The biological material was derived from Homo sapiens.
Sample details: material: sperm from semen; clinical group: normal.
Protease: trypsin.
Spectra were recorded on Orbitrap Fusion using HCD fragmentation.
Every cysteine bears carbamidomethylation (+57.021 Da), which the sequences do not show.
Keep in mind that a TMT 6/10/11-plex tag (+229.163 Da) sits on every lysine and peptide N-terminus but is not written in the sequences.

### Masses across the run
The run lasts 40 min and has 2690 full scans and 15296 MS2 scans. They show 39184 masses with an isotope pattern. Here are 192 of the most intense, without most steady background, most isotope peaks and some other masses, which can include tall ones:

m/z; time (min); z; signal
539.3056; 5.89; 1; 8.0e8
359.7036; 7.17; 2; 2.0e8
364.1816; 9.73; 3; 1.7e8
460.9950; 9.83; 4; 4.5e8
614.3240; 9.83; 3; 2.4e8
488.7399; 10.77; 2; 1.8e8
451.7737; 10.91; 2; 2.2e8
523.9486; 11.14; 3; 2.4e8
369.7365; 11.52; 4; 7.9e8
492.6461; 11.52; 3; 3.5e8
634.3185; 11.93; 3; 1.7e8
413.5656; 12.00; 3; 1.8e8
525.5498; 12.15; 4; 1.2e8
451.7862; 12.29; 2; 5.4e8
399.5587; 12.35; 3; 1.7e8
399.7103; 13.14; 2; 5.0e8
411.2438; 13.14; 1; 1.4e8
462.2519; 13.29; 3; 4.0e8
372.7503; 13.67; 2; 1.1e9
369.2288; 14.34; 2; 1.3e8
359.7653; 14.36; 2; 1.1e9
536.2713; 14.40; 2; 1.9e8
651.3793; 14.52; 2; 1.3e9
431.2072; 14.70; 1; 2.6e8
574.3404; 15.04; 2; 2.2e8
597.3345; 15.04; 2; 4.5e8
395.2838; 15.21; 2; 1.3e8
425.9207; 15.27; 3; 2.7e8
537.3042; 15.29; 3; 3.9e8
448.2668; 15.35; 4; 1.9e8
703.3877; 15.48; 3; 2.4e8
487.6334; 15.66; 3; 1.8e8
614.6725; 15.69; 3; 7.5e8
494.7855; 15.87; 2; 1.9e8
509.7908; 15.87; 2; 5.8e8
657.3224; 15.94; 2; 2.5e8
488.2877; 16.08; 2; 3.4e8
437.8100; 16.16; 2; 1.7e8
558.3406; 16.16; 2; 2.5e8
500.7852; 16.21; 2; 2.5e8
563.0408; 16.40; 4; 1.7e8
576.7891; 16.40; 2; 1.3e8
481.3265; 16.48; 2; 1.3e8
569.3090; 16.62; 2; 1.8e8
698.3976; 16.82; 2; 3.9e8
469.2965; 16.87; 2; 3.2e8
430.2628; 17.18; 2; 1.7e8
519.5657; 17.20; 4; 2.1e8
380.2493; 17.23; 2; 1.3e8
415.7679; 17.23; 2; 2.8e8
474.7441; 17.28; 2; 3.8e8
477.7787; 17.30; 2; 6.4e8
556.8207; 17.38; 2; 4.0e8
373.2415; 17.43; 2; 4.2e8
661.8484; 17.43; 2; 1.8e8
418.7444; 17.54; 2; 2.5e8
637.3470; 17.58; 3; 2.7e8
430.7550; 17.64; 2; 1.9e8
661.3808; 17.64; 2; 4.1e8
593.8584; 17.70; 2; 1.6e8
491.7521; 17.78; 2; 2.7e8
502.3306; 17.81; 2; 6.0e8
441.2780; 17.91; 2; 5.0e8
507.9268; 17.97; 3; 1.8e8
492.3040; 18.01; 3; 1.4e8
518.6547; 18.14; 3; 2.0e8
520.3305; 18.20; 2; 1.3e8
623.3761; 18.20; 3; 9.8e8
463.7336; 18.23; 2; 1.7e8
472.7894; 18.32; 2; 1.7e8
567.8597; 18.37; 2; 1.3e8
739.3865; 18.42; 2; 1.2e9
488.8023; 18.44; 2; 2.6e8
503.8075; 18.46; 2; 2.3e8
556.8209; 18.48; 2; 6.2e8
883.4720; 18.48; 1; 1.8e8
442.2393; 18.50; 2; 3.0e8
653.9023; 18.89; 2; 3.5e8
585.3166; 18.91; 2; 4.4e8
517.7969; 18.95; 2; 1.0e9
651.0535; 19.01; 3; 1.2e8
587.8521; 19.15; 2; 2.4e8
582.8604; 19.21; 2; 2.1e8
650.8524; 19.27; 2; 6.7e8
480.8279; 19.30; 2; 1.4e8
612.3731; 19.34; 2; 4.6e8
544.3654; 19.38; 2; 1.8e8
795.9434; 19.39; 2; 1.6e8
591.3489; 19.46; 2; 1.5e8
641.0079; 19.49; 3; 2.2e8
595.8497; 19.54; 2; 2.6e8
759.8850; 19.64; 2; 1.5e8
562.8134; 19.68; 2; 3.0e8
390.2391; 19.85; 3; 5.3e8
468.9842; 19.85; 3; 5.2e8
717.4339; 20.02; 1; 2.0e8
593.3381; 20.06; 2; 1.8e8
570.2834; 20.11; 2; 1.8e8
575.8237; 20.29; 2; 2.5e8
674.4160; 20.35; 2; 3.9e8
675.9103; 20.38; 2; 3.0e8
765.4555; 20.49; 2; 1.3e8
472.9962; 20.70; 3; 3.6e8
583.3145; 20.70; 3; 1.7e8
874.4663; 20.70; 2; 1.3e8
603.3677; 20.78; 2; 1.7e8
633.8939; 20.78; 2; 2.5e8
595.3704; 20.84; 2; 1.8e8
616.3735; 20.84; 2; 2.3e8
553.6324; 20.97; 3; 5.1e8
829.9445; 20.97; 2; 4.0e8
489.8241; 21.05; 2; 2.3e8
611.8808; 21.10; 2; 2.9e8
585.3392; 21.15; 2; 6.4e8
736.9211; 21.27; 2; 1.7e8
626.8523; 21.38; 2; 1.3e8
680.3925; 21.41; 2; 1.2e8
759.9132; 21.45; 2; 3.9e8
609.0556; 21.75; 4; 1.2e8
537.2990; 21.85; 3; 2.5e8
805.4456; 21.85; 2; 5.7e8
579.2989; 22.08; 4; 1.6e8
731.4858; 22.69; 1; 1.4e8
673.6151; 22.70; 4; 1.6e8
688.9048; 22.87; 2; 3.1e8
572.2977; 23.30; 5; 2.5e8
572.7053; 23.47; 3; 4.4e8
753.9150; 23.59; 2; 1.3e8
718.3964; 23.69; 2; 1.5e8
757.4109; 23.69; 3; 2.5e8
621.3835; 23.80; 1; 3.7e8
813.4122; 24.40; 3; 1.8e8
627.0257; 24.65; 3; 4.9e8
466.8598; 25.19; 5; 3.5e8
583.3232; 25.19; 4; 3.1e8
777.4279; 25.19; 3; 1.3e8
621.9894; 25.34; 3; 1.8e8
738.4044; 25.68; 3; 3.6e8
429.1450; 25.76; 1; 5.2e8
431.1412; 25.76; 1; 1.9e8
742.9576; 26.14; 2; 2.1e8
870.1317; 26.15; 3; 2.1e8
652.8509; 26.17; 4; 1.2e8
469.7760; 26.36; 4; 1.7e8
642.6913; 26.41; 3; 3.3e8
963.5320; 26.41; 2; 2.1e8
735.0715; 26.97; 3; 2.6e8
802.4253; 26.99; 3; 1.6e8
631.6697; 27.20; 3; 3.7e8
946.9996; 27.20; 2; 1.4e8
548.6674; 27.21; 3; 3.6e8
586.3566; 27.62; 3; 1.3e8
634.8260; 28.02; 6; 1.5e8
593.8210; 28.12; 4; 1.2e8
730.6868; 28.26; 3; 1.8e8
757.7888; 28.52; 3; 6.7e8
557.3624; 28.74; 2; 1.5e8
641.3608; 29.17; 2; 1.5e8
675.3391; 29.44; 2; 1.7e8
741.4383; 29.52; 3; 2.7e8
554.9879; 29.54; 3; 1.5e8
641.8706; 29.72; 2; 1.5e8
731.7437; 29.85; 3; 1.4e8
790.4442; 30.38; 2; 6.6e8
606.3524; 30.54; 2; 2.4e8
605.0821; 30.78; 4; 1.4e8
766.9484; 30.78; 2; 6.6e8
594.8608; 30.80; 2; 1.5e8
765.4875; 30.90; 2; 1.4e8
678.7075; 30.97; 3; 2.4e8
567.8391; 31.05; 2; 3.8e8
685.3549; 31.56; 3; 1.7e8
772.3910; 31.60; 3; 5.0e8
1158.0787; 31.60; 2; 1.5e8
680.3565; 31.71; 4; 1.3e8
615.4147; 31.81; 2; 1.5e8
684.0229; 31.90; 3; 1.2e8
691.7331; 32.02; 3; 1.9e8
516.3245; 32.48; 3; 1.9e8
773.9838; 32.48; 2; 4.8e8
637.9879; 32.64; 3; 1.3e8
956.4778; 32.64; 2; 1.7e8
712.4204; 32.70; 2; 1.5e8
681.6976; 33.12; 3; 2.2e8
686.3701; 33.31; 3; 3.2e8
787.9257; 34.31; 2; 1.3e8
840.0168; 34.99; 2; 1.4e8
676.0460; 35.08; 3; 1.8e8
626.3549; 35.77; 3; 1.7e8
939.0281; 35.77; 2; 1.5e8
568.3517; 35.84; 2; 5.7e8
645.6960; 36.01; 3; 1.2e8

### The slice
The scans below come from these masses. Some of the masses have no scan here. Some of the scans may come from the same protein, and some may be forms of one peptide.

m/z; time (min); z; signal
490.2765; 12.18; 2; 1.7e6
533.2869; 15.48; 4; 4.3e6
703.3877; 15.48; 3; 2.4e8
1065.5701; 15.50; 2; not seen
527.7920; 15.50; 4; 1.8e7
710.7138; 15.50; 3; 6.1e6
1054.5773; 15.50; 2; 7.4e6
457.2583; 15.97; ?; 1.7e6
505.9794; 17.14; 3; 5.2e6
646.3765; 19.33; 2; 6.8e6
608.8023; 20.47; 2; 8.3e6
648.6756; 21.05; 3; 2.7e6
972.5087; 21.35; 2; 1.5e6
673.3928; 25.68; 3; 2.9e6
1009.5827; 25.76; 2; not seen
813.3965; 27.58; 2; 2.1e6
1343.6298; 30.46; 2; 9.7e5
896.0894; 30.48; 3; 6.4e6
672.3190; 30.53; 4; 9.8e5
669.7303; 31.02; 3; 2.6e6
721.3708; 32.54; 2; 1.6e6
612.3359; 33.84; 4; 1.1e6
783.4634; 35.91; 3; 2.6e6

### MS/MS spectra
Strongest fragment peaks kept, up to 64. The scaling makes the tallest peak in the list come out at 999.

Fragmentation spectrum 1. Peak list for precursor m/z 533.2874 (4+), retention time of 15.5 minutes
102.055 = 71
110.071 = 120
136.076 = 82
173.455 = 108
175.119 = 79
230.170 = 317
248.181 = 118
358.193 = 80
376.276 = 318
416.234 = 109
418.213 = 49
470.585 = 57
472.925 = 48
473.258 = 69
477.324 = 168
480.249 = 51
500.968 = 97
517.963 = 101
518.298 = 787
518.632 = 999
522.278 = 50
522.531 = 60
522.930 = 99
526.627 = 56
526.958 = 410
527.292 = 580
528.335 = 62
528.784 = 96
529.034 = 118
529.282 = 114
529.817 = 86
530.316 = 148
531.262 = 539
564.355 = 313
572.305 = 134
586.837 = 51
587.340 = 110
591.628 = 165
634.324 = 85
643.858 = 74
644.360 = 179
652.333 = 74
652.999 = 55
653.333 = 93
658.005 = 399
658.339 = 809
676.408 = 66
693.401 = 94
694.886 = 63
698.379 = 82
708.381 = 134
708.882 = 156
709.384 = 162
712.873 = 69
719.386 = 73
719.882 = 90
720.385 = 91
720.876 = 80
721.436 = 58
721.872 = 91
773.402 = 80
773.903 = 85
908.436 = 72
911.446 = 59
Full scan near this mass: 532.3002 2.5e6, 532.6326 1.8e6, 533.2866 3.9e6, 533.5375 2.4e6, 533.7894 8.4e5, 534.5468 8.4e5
Possible sequences:
1) ADDLGKGGNEESTK + a sodium ion in place of a proton (+21.982 Da) (site open) (fairly high, 90%)
Fragment assignments: {"376.276": "y1", "477.324": "y2", "564.355": "y3", "358.193": "y4 2+", "572.305": "y12 3+", "416.234": "b2", "531.262": "b3", "529.817": "b6 2+", "586.837": "b8 2+", "643.858": "b9 2+", "708.381": "b10 2+", "528.784": "p-H2O 4+", "529.034": "p-NH3 4+", "102.055": "Imm-E", "230.170": "whole tag", "529.282": "p-NH3 4+ isotope", "708.882": "b10 2+ isotope", "709.384": "b10 2+ 2nd isotope"}

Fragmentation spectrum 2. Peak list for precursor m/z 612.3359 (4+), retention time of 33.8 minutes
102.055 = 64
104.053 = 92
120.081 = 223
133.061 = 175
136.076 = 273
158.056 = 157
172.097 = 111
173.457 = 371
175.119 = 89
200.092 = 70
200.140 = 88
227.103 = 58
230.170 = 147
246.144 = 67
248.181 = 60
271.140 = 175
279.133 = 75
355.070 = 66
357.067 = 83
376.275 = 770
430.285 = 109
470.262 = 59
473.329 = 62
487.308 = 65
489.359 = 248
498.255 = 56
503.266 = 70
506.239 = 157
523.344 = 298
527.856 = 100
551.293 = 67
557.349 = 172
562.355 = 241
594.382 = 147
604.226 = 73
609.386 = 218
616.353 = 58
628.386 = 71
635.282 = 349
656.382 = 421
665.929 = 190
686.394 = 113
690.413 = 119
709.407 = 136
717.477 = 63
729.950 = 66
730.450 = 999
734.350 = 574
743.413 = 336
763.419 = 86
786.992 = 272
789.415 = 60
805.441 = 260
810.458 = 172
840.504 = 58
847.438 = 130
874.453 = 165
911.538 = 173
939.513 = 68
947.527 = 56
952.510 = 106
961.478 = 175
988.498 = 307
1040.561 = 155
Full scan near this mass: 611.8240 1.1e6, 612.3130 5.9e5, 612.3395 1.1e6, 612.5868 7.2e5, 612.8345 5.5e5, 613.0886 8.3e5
Possible sequences:
1) LSPEPWTPETGLVTDAFK (high, 99%)
Fragment assignments: {"376.275": "y1", "523.344": "y2", "594.382": "y3", "709.407": "y4", "810.458": "y5", "430.285": "b2", "656.382": "b4", "939.513": "b6", "1040.561": "b7", "628.386": "a4", "498.255": "int. PETGL", "102.055": "Imm-E", "120.081": "Imm-F", "230.170": "whole tag"}

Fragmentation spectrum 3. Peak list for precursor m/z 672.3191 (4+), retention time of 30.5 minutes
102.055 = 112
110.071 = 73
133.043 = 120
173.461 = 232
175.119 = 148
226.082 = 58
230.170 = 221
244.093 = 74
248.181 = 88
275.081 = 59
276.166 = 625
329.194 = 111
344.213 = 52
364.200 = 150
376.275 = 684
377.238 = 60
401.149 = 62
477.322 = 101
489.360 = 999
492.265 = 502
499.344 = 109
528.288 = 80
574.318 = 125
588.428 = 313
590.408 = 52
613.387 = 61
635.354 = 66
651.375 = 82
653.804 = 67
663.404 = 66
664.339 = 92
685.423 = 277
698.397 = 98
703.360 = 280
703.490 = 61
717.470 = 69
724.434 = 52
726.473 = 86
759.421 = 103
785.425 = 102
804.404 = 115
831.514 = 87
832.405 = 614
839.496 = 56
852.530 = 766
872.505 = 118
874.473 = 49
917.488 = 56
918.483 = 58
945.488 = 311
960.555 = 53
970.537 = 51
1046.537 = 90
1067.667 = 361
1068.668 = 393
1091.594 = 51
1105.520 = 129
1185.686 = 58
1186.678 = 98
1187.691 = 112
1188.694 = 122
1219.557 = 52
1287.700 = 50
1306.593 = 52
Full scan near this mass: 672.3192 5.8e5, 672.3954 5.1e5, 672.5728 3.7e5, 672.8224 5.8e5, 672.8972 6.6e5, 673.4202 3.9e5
Possible sequences:
1) GTWEELCNSCEMENEVLK (high, 99%)
Fragment assignments: {"376.275": "y1", "489.360": "y2", "588.428": "y3", "717.470": "y4", "831.514": "y5", "960.555": "y6", "1091.594": "y7", "574.318": "b3", "703.360": "b4", "832.405": "b5", "945.488": "b6", "1105.520": "b7", "1219.557": "b8", "1306.593": "b9", "804.404": "a5", "917.488": "a6", "102.055": "Imm-E", "133.043": "Imm-C(cam)", "230.170": "whole tag", "918.483": "a6 isotope"}

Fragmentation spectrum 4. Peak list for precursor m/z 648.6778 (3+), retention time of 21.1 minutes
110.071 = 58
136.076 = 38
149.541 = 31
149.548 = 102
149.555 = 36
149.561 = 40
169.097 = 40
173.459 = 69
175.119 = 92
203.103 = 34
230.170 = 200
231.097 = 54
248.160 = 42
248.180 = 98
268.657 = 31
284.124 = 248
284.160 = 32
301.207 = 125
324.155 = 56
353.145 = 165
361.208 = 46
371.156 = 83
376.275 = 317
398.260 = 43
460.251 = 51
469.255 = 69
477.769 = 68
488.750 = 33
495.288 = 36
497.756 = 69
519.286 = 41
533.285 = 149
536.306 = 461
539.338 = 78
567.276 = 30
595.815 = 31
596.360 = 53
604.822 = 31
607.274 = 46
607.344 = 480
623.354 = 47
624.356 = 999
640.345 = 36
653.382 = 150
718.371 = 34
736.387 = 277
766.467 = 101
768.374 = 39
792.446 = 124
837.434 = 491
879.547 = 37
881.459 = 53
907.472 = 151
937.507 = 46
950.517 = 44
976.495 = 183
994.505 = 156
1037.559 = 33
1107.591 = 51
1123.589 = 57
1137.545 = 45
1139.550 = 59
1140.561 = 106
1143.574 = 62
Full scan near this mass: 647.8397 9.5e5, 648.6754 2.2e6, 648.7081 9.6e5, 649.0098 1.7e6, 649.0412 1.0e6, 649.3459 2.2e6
Possible sequences:
1) APPEPADSLTEACK (high, 99%)
Fragment assignments: {"376.275": "y1", "536.306": "y2", "268.657": "y2 2+", "607.344": "y3", "736.387": "y4", "837.434": "y5", "950.517": "y6", "1037.559": "y7", "301.207": "b1", "398.260": "b2", "624.356": "b4", "792.446": "b6", "907.472": "b7", "994.505": "b8", "1107.591": "b9", "718.371": "y4-H2O", "976.495": "b8-H2O", "596.360": "a4", "169.097": "int. PA", "203.103": "int. TE-CO", "231.097": "int. TE", "284.124": "int. PAD", "324.155": "int. PPE", "371.156": "int. PADS", "607.274": "int. PPEPAD", "230.170": "whole tag"}
Further peaks fit a co-eluting peptide: QHLGGSQQLLNYK [z=3] - b2 495.288, y2 539.338, y3 653.382, y4 766.467, y5 879.547, b7 937.507

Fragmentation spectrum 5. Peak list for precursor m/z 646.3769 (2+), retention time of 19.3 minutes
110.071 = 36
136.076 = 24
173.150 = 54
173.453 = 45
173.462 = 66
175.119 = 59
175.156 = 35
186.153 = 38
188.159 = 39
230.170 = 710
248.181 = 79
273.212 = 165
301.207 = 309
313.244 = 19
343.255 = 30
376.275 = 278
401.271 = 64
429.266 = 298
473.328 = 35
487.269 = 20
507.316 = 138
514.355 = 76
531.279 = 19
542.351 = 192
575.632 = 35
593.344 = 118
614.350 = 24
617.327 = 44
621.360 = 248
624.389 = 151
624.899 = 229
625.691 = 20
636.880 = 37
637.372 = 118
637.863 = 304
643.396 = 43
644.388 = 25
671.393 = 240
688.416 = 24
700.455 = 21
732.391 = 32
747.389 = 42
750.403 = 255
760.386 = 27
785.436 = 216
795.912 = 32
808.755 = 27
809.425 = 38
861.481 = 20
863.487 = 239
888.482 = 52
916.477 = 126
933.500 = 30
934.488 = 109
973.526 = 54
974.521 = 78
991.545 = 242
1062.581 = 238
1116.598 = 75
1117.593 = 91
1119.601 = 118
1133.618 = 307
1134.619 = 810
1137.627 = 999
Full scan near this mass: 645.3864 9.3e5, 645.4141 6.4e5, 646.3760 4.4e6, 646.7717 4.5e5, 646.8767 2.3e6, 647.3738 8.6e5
Possible sequences:
1) AQLENMK (high, 99%)
Fragment assignments: {"376.275": "y1", "507.316": "y2", "621.360": "y3", "750.403": "y4", "863.487": "y5", "991.545": "y6", "301.207": "b1", "429.266": "b2", "542.351": "b3", "671.393": "b4", "785.436": "b5", "916.477": "b6", "732.391": "y4-H2O", "973.526": "y6-H2O", "974.521": "y6-NH3", "487.269": "y6-H2O 2+", "273.212": "a1", "401.271": "a2", "514.355": "a3", "643.396": "a4", "888.482": "a6", "637.372": "p-H2O 2+", "637.863": "p-NH3 2+", "230.170": "whole tag"}

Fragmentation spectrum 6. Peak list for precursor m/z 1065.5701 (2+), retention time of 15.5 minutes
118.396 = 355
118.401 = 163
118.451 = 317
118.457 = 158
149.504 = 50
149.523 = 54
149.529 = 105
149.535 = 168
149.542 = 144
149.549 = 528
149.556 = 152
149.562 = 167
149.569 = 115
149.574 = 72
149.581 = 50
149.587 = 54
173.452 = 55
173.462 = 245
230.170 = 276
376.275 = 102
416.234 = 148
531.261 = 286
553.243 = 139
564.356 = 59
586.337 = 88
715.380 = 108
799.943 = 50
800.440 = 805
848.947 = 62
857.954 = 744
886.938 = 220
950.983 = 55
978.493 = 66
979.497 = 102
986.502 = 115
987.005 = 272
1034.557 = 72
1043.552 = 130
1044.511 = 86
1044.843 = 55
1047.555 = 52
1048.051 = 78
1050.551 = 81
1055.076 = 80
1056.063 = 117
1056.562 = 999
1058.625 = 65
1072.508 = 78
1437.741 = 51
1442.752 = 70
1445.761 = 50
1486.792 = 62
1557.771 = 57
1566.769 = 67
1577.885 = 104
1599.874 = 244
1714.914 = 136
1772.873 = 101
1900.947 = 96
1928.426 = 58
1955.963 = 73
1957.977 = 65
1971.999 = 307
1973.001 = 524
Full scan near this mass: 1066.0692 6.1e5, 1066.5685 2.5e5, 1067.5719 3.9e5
Same neutral mass as scan 1, at another charge and at about the same time. Shared peaks include that scan's b2, b3, y1 and y3.
Possible sequences:
1) ADDLGKGGNEESTK with a sodium ion in place of a proton (+21.982 Da); the site is not settled (fairly high, 90%)
Fragment assignments: {"376.275": "y1", "564.356": "y3", "715.380": "y4", "1072.508": "y8", "1486.792": "y10", "1599.874": "y11", "800.440": "y11 2+", "1714.914": "y12", "857.954": "y12 2+", "416.234": "b2", "531.261": "b3", "1058.625": "b6", "1566.769": "b11", "848.947": "y12-H2O 2+", "1056.562": "p-H2O 2+", "230.170": "whole tag"}

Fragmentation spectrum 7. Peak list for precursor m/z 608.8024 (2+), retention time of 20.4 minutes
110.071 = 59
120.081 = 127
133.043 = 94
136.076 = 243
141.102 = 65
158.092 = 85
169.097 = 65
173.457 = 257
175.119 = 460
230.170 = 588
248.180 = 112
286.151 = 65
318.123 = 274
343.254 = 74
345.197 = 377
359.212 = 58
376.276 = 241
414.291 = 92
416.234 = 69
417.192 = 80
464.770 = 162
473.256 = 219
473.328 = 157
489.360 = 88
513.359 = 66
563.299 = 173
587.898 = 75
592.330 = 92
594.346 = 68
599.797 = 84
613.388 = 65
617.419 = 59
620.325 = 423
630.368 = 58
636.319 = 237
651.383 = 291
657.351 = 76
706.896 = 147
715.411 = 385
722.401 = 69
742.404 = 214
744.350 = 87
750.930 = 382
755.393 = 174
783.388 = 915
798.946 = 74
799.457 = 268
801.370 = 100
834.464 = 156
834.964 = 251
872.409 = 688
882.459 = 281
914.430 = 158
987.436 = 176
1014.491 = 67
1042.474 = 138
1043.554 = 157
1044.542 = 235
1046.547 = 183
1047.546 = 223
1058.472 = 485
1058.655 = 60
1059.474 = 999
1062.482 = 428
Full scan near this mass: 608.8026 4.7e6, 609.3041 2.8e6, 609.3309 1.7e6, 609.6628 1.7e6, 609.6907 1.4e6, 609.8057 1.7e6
Possible sequences:
1) DAGFYVCR (high, 99%)
Fragment assignments: {"175.119": "y1", "744.350": "y5", "801.370": "y6", "872.409": "y7", "345.197": "b1", "416.234": "b2", "473.256": "b3", "620.325": "b4", "783.388": "b5", "882.459": "b6", "158.092": "y1-NH3", "318.123": "y2-NH3", "417.192": "y3-NH3", "592.330": "a4", "755.393": "a5", "599.797": "p-H2O 2+", "120.081": "Imm-F", "133.043": "Imm-C(cam)", "136.076": "Imm-Y", "230.170": "whole tag"}

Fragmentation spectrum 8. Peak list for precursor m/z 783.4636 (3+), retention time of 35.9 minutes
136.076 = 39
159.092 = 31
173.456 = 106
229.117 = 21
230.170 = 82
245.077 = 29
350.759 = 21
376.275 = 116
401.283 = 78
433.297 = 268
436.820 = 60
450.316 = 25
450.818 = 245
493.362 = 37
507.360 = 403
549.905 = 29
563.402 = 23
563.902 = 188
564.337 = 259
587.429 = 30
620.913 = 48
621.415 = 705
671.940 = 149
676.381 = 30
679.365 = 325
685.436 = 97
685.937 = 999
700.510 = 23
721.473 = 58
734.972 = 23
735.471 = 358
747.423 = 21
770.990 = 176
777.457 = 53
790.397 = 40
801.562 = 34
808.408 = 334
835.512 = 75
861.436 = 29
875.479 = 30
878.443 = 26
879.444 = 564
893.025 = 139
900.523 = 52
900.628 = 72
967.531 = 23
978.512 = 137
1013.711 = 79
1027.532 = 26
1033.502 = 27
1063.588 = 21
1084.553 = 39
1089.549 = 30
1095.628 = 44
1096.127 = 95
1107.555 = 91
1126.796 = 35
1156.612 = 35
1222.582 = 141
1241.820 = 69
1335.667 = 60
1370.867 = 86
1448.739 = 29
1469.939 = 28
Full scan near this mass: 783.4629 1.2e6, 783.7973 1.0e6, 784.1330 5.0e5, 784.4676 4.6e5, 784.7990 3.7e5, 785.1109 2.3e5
Possible sequences:
1) KITVLLDEVAEDMGK (high, 99%)
Fragment assignments: {"376.275": "y1", "433.297": "y2", "564.337": "y3", "679.365": "y4", "808.408": "y5", "879.444": "y6", "978.512": "y7", "1107.555": "y8", "1222.582": "y9", "1335.667": "y10", "1448.739": "y11", "587.429": "b1", "700.510": "b2", "350.759": "b2 2+", "801.562": "b3", "401.283": "b3 2+", "900.628": "b4", "450.818": "b4 2+", "1013.711": "b5", "507.360": "b5 2+", "1126.796": "b6", "563.902": "b6 2+", "1241.820": "b7", "621.415": "b7 2+", "1370.867": "b8", "685.937": "b8 2+", "1469.939": "b9", "735.471": "b9 2+", "770.990": "b10 2+", "835.512": "b11 2+", "893.025": "b12 2+", "790.397": "y5-H2O", "861.436": "y6-H2O", "1089.549": "y8-H2O", "777.457": "p-H2O 3+", "229.117": "int. LD", "245.077": "int. DE", "230.170": "whole tag"}

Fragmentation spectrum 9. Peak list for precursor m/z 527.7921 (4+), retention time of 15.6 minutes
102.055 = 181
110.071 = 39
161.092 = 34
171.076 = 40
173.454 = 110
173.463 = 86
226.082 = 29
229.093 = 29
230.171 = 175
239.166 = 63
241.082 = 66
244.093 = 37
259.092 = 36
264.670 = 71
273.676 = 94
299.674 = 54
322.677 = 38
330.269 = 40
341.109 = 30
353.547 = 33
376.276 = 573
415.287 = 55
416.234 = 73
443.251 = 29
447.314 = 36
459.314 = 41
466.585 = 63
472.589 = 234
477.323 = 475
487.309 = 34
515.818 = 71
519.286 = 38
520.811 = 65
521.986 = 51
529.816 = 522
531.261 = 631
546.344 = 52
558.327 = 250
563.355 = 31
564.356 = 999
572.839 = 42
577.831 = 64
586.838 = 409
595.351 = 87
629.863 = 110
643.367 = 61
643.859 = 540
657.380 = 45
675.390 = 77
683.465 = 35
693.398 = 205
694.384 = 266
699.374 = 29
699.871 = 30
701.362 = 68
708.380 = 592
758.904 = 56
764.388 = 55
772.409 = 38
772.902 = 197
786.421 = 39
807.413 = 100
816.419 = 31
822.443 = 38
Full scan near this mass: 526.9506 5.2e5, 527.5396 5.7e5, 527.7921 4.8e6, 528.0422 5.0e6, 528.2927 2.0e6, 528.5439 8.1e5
Compared with scan 1, the neutral mass is about 21.98 Da lighter. Shared peaks include scan 1's b3, b6 2+, b8 2+, b9 2+, b10 2+, y1, y2 and y3.
Possible sequences:
1) ADDLGKGGNEESTK (high, 99%)
Fragment assignments: {"376.276": "y1", "477.323": "y2", "239.166": "y2 2+", "564.356": "y3", "693.398": "y4", "822.443": "y5", "416.234": "b2", "531.261": "b3", "701.362": "b5", "529.816": "b6 2+", "558.327": "b7 2+", "586.838": "b8 2+", "643.859": "b9 2+", "708.380": "b10 2+", "772.902": "b11 2+", "816.419": "b12 2+", "459.314": "y2-H2O", "546.344": "y3-H2O", "273.676": "y3-H2O 2+", "675.390": "y4-H2O", "520.811": "b6-H2O 2+", "577.831": "b8-H2O 2+", "699.374": "b10-H2O 2+", "699.871": "b10-NH3 2+", "764.388": "b11-NH3 2+", "807.413": "b12-H2O 2+", "226.082": "int. NE-H2O", "229.093": "int. GGN", "241.082": "int. EE-H2O", "244.093": "int. NE", "259.092": "int. EE", "415.287": "int. GK", "102.055": "Imm-E", "230.171": "whole tag"}

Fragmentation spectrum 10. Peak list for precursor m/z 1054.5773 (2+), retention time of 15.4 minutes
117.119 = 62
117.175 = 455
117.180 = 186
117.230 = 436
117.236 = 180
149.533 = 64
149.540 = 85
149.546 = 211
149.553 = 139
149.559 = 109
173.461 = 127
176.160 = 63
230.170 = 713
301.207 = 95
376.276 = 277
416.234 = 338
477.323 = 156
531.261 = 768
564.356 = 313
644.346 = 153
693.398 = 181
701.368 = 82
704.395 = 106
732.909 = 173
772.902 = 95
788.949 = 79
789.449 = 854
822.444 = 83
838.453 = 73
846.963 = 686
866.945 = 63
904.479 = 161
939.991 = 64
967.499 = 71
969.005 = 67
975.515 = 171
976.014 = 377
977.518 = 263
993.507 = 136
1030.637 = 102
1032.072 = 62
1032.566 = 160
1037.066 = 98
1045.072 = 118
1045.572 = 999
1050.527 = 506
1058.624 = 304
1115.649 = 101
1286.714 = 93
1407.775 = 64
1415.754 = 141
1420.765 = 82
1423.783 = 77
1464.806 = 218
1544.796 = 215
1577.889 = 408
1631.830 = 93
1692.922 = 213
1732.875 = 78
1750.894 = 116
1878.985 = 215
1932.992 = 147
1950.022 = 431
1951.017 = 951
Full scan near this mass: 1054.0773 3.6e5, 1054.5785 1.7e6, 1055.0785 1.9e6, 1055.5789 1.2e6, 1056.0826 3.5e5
The same neutral mass as scan 9, in a different charge state and at about the same time. Recurring here: scan 9's b3, b5, b11 2+, y1, y2, y3, y4 and y5.
Possible sequences:
1) ADDLGKGGNEESTK (high, 99%)
Fragment assignments: {"376.276": "y1", "477.323": "y2", "564.356": "y3", "693.398": "y4", "822.444": "y5", "993.507": "y7", "1050.527": "y8", "1407.775": "y9", "704.395": "y9 2+", "1464.806": "y10", "732.909": "y10 2+", "1577.889": "y11", "789.449": "y11 2+", "1692.922": "y12", "846.963": "y12 2+", "904.479": "y13 2+", "301.207": "b1", "416.234": "b2", "531.261": "b3", "644.346": "b4", "701.368": "b5", "1058.624": "b6", "1115.649": "b7", "1286.714": "b9", "1415.754": "b10", "1544.796": "b11", "772.902": "b11 2+", "1631.830": "b12", "1732.875": "b13", "866.945": "b13 2+", "838.453": "y12-NH3 2+", "1030.637": "a6", "1045.572": "p-H2O 2+", "230.170": "whole tag"}

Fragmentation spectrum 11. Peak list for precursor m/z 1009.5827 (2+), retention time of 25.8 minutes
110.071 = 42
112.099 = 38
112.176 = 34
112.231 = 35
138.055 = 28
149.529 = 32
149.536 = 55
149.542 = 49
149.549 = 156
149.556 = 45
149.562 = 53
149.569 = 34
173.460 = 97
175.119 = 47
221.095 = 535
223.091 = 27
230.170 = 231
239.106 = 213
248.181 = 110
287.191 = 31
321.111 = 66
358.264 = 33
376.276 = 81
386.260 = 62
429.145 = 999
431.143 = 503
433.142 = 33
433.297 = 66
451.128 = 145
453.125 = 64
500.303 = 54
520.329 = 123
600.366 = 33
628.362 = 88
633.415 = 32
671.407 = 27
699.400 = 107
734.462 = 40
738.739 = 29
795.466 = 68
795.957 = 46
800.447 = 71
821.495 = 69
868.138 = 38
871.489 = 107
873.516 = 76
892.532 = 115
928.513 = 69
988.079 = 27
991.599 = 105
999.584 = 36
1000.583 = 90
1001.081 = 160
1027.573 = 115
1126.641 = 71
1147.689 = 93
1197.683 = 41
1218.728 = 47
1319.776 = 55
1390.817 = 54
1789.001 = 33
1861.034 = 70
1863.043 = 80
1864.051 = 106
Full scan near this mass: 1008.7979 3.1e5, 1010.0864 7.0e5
Possible sequences:
1) GVNQATAGVVASTISGK (high, 99%)
Fragment assignments: {"376.276": "y1", "433.297": "y2", "520.329": "y3", "633.415": "y4", "734.462": "y5", "821.495": "y6", "892.532": "y7", "991.599": "y8", "1147.689": "y10", "1218.728": "y11", "1319.776": "y12", "1390.817": "y13", "287.191": "b1", "386.260": "b2", "500.303": "b3", "628.362": "b4", "699.400": "b5", "800.447": "b6", "871.489": "b7", "928.513": "b8", "1027.573": "b9", "1126.641": "b10", "1197.683": "b11", "358.264": "a2", "600.366": "a4", "671.407": "a5", "999.584": "a9", "1000.583": "p-H2O 2+", "1001.081": "p-NH3 2+", "230.170": "whole tag"}

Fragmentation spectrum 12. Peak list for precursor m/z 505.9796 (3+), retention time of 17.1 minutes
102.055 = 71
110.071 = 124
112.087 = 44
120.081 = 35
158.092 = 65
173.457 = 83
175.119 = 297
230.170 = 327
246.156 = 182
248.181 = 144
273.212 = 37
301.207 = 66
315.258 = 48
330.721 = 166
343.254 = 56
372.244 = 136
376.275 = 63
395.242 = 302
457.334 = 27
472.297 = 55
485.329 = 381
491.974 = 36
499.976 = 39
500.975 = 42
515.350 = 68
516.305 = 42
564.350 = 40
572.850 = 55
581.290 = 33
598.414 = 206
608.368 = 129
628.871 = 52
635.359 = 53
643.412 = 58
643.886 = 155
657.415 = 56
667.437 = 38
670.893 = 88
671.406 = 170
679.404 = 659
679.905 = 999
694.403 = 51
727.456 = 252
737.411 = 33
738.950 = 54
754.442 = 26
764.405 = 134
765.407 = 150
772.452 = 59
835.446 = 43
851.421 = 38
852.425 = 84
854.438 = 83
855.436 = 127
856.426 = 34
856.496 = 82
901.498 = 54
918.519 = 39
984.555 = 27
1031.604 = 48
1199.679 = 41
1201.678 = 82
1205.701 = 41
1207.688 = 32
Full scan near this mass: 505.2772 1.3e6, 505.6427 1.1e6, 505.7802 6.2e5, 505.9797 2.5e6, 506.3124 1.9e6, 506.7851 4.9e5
Possible sequences:
1) AAIIEEQKR (high, 99%)
Fragment assignments: {"175.119": "y1", "330.721": "y3 2+", "395.242": "y4 2+", "918.519": "y5", "1031.604": "y6", "516.305": "y6 2+", "572.850": "y7 2+", "608.368": "y8 2+", "301.207": "b1", "372.244": "b2", "485.329": "b3", "598.414": "b4", "727.456": "b5", "856.496": "b6", "984.555": "b7", "671.406": "b8 2+", "158.092": "y1-NH3", "515.350": "y2-NH3", "643.412": "y3-NH3", "772.452": "y4-NH3", "901.498": "y5-NH3", "273.212": "a1", "457.334": "a3", "499.976": "p-H2O 3+", "102.055": "Imm-E", "112.087": "Imm-R-NH3", "230.170": "whole tag"}

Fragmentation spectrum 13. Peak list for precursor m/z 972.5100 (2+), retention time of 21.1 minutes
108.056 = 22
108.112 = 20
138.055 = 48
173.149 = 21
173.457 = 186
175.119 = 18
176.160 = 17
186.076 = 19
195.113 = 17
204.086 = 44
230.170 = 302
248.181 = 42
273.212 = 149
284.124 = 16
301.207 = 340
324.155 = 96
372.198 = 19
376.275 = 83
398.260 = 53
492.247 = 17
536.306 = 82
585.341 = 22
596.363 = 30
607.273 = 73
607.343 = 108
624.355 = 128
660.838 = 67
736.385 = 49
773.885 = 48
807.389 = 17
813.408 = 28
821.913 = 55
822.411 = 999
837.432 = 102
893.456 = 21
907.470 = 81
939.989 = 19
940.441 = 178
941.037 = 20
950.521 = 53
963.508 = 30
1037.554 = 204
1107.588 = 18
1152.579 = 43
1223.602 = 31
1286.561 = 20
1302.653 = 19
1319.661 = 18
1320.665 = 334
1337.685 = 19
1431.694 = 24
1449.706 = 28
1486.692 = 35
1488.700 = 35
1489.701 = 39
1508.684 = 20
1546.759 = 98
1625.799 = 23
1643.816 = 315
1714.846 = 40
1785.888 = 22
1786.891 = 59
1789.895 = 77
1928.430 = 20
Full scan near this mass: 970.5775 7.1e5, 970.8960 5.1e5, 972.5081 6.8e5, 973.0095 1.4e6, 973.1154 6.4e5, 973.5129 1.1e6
Same neutral mass as scan 4, at another charge and at about the same time. The peaks in common include scan 4's b9, y1, y2, y3, y4, y5, y6 and y7.
Possible sequences:
1) APPEPADSLTEACK (high, 99%)
Fragment assignments: {"376.275": "y1", "536.306": "y2", "607.343": "y3", "736.385": "y4", "837.432": "y5", "950.521": "y6", "1037.554": "y7", "1152.579": "y8", "1223.602": "y9", "1320.665": "y10", "660.838": "y10 2+", "1449.706": "y11", "1546.759": "y12", "773.885": "y12 2+", "1643.816": "y13", "822.411": "y13 2+", "301.207": "b1", "398.260": "b2", "624.355": "b4", "907.470": "b7", "1107.588": "b9", "1337.685": "b11", "1302.653": "y10-H2O", "1431.694": "y11-H2O", "1625.799": "y13-H2O", "813.408": "y13-H2O 2+", "1319.661": "b11-H2O", "273.212": "a1", "596.363": "a4", "963.508": "p-H2O 2+", "195.113": "int. PP", "284.124": "int. PAD", "324.155": "int. PPE", "492.247": "int. PPEPA", "607.273": "int. PPEPAD", "230.170": "whole tag"}

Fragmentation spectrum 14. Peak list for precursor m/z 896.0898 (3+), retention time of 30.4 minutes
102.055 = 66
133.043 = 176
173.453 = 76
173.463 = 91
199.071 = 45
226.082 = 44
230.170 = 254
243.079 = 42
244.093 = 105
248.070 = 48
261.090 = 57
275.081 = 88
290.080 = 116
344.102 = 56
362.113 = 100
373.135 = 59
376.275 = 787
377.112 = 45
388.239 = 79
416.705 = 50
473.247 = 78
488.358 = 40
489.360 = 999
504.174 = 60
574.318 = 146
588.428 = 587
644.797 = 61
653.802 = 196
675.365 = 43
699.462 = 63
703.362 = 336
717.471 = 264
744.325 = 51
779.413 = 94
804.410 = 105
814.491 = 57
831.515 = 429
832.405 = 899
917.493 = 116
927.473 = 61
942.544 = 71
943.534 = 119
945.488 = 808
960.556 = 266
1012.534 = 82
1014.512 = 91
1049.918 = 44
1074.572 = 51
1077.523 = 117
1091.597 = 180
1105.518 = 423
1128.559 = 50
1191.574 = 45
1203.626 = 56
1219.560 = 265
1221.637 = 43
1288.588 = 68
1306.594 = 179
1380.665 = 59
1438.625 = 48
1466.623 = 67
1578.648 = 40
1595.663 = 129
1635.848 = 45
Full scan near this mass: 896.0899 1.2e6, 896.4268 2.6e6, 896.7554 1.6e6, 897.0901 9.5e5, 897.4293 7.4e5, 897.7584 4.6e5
The same neutral mass as scan 3, at another charge and at about the same time. Recurring here: scan 3's b9, y1, y2, y3, y4, y5, y6 and y7.
Possible sequences:
1) GTWEELCNSCEMENEVLK (high, 99%)
Fragment assignments: {"376.275": "y1", "489.360": "y2", "588.428": "y3", "717.471": "y4", "831.515": "y5", "960.556": "y6", "1091.597": "y7", "1380.665": "y9", "388.239": "b2", "574.318": "b3", "703.362": "b4", "832.405": "b5", "945.488": "b6", "1105.518": "b7", "1219.560": "b8", "1306.594": "b9", "1466.623": "b10", "1595.663": "b11", "699.462": "y4-H2O", "814.491": "y5-NH3", "942.544": "y6-H2O", "943.534": "y6-NH3", "1074.572": "y7-NH3", "927.473": "b6-H2O", "1288.588": "b9-H2O", "1578.648": "b11-NH3", "675.365": "a4", "804.410": "a5", "917.493": "a6", "1077.523": "a7", "1438.625": "a10", "226.082": "int. EN-H2O", "243.079": "int. EM-H2O", "244.093": "int. EN", "248.070": "int. SC", "261.090": "int. EM", "275.081": "int. CN", "290.080": "int. CE", "344.102": "int. CNS-H2O", "362.113": "int. CNS", "373.135": "int. ENE", "377.112": "int. SCE", "504.174": "int. EMEN", "102.055": "Imm-E", "133.043": "Imm-C(cam)", "230.170": "whole tag"}

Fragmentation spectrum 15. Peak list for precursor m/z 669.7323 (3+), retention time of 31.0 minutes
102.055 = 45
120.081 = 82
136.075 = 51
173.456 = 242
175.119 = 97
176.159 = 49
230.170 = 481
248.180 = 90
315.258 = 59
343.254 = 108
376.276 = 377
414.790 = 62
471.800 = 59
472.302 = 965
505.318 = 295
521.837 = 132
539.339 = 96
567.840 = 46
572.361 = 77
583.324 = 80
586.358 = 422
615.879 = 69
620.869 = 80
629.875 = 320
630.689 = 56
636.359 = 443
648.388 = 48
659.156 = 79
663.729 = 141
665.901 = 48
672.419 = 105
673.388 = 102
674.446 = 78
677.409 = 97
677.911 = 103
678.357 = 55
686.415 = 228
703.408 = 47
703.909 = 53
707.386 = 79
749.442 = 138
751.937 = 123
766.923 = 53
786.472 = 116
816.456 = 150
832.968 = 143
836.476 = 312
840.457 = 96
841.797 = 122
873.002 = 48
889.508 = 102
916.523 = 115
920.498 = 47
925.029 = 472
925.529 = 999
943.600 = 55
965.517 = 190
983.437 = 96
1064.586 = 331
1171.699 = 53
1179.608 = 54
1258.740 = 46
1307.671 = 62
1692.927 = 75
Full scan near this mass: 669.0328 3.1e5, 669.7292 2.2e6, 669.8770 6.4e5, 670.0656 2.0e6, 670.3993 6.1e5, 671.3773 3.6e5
Possible sequences:
1) IKQDVESLMEK (high, 99%)
Fragment assignments: {"376.276": "y1", "505.318": "y2", "636.359": "y3", "749.442": "y4", "836.476": "y5", "965.517": "y6", "1064.586": "y7", "1179.608": "y8", "1307.671": "y9", "832.968": "y10 2+", "343.254": "b1", "414.790": "b3 2+", "943.600": "b4", "472.302": "b4 2+", "521.837": "b5 2+", "1171.699": "b6", "586.358": "b6 2+", "1258.740": "b7", "629.875": "b7 2+", "686.415": "b8 2+", "751.937": "b9 2+", "816.456": "b10 2+", "620.869": "b7-H2O 2+", "677.409": "b8-H2O 2+", "315.258": "a1", "663.729": "p-H2O 3+", "102.055": "Imm-E", "230.170": "whole tag", "677.911": "b8-H2O 2+ isotope"}

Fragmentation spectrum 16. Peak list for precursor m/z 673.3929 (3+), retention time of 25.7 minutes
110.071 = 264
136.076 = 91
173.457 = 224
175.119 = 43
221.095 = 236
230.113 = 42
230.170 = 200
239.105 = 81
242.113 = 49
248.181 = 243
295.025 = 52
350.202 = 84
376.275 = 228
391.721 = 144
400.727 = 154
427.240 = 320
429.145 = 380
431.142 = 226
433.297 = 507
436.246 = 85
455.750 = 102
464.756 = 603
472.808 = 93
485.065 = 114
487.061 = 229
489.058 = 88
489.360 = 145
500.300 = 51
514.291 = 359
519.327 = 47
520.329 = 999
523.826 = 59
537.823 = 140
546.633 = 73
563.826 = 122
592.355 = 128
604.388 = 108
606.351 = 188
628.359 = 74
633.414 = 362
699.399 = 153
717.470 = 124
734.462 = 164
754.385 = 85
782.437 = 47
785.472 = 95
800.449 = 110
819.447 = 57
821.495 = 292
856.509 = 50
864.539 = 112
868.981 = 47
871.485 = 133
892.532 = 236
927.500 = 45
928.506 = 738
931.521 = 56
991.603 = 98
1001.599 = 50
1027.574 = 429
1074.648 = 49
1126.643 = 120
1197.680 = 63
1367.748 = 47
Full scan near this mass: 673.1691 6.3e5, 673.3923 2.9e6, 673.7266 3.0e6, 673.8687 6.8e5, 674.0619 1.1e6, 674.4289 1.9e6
The same neutral mass as scan 11, at another charge and at about the same time. Recurring here: scan 11's y1, y2, y3, y4, y5, y6, y7 and y8.
Possible sequences:
1) GVNQATAGVVASTISGK (high, 99%)
Fragment assignments: {"376.275": "y1", "433.297": "y2", "520.329": "y3", "633.414": "y4", "734.462": "y5", "821.495": "y6", "892.532": "y7", "991.603": "y8", "500.300": "b3", "628.359": "b4", "699.399": "b5", "800.449": "b6", "871.485": "b7", "928.506": "b8", "1027.574": "b9", "1126.643": "b10", "1197.680": "b11", "782.437": "b6-H2O", "1367.748": "b13-H2O", "230.113": "int. TAG", "230.170": "whole tag"}

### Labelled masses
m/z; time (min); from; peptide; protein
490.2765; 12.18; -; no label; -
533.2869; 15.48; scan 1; ADDLGKGGNEESTK + a sodium ion in place of a proton (+21.982 Da) (site open); SOD1
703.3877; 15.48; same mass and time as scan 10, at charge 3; ADDLGKGGNEESTK; SOD1
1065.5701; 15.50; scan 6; ADDLGKGGNEESTK plus a sodium ion in place of a proton (+21.982 Da), site not determined; SOD1
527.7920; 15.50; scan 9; ADDLGKGGNEESTK; SOD1
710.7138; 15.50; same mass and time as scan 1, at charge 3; ADDLGKGGNEESTK, carrying a sodium ion in place of a proton (+21.982 Da) at an undetermined site; SOD1
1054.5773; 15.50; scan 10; ADDLGKGGNEESTK; SOD1
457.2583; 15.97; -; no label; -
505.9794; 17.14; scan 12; AAIIEEQKR; CCDC91
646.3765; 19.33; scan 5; AQLENMK; HIP1
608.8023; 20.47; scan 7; DAGFYVCR; MALT1
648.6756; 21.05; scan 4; APPEPADSLTEACK; HIP1
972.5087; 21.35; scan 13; APPEPADSLTEACK; HIP1
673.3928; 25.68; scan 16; GVNQATAGVVASTISGK; HIP1
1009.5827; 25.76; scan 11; GVNQATAGVVASTISGK; HIP1
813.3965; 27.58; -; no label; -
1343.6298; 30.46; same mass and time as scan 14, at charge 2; GTWEELCNSCEMENEVLK; ACSL3
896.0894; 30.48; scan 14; GTWEELCNSCEMENEVLK; ACSL3
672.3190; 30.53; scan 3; GTWEELCNSCEMENEVLK; ACSL3
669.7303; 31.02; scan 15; IKQDVESLMEK; CCDC91
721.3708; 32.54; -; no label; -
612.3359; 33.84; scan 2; LSPEPWTPETGLVTDAFK; ACSL3 (or a close relative)
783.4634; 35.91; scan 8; KITVLLDEVAEDMGK; MALT1

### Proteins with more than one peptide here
- Scans 2, 3 and 14: 2 peptides of Fatty acid CoA ligase Acsl3 (ACSL3, O95573). These scans cover residues 643-660 and 682-699 of its 720 residues. 1 of the peptides could also come from a close relative.
- Scans 4, 5, 11, 13 and 16: 3 peptides of Huntingtin-interacting protein 1 (HIP1, O00291). These scans cover residues 389-395, 713-726 and 941-957 of its 1037 residues.
- Scans 7 and 8: 2 peptides of Mucosa-associated lymphoid tissue lymphoma translocation protein 1 (MALT1, Q9UDY8). These scans cover residues 184-191 and 524-538 of its 824 residues.
- Scans 12 and 15: 2 peptides of Coiled-coil domain-containing protein 91 (CCDC91, Q7Z6B0). These scans cover residues 155-165 and 372-380 of its 441 residues.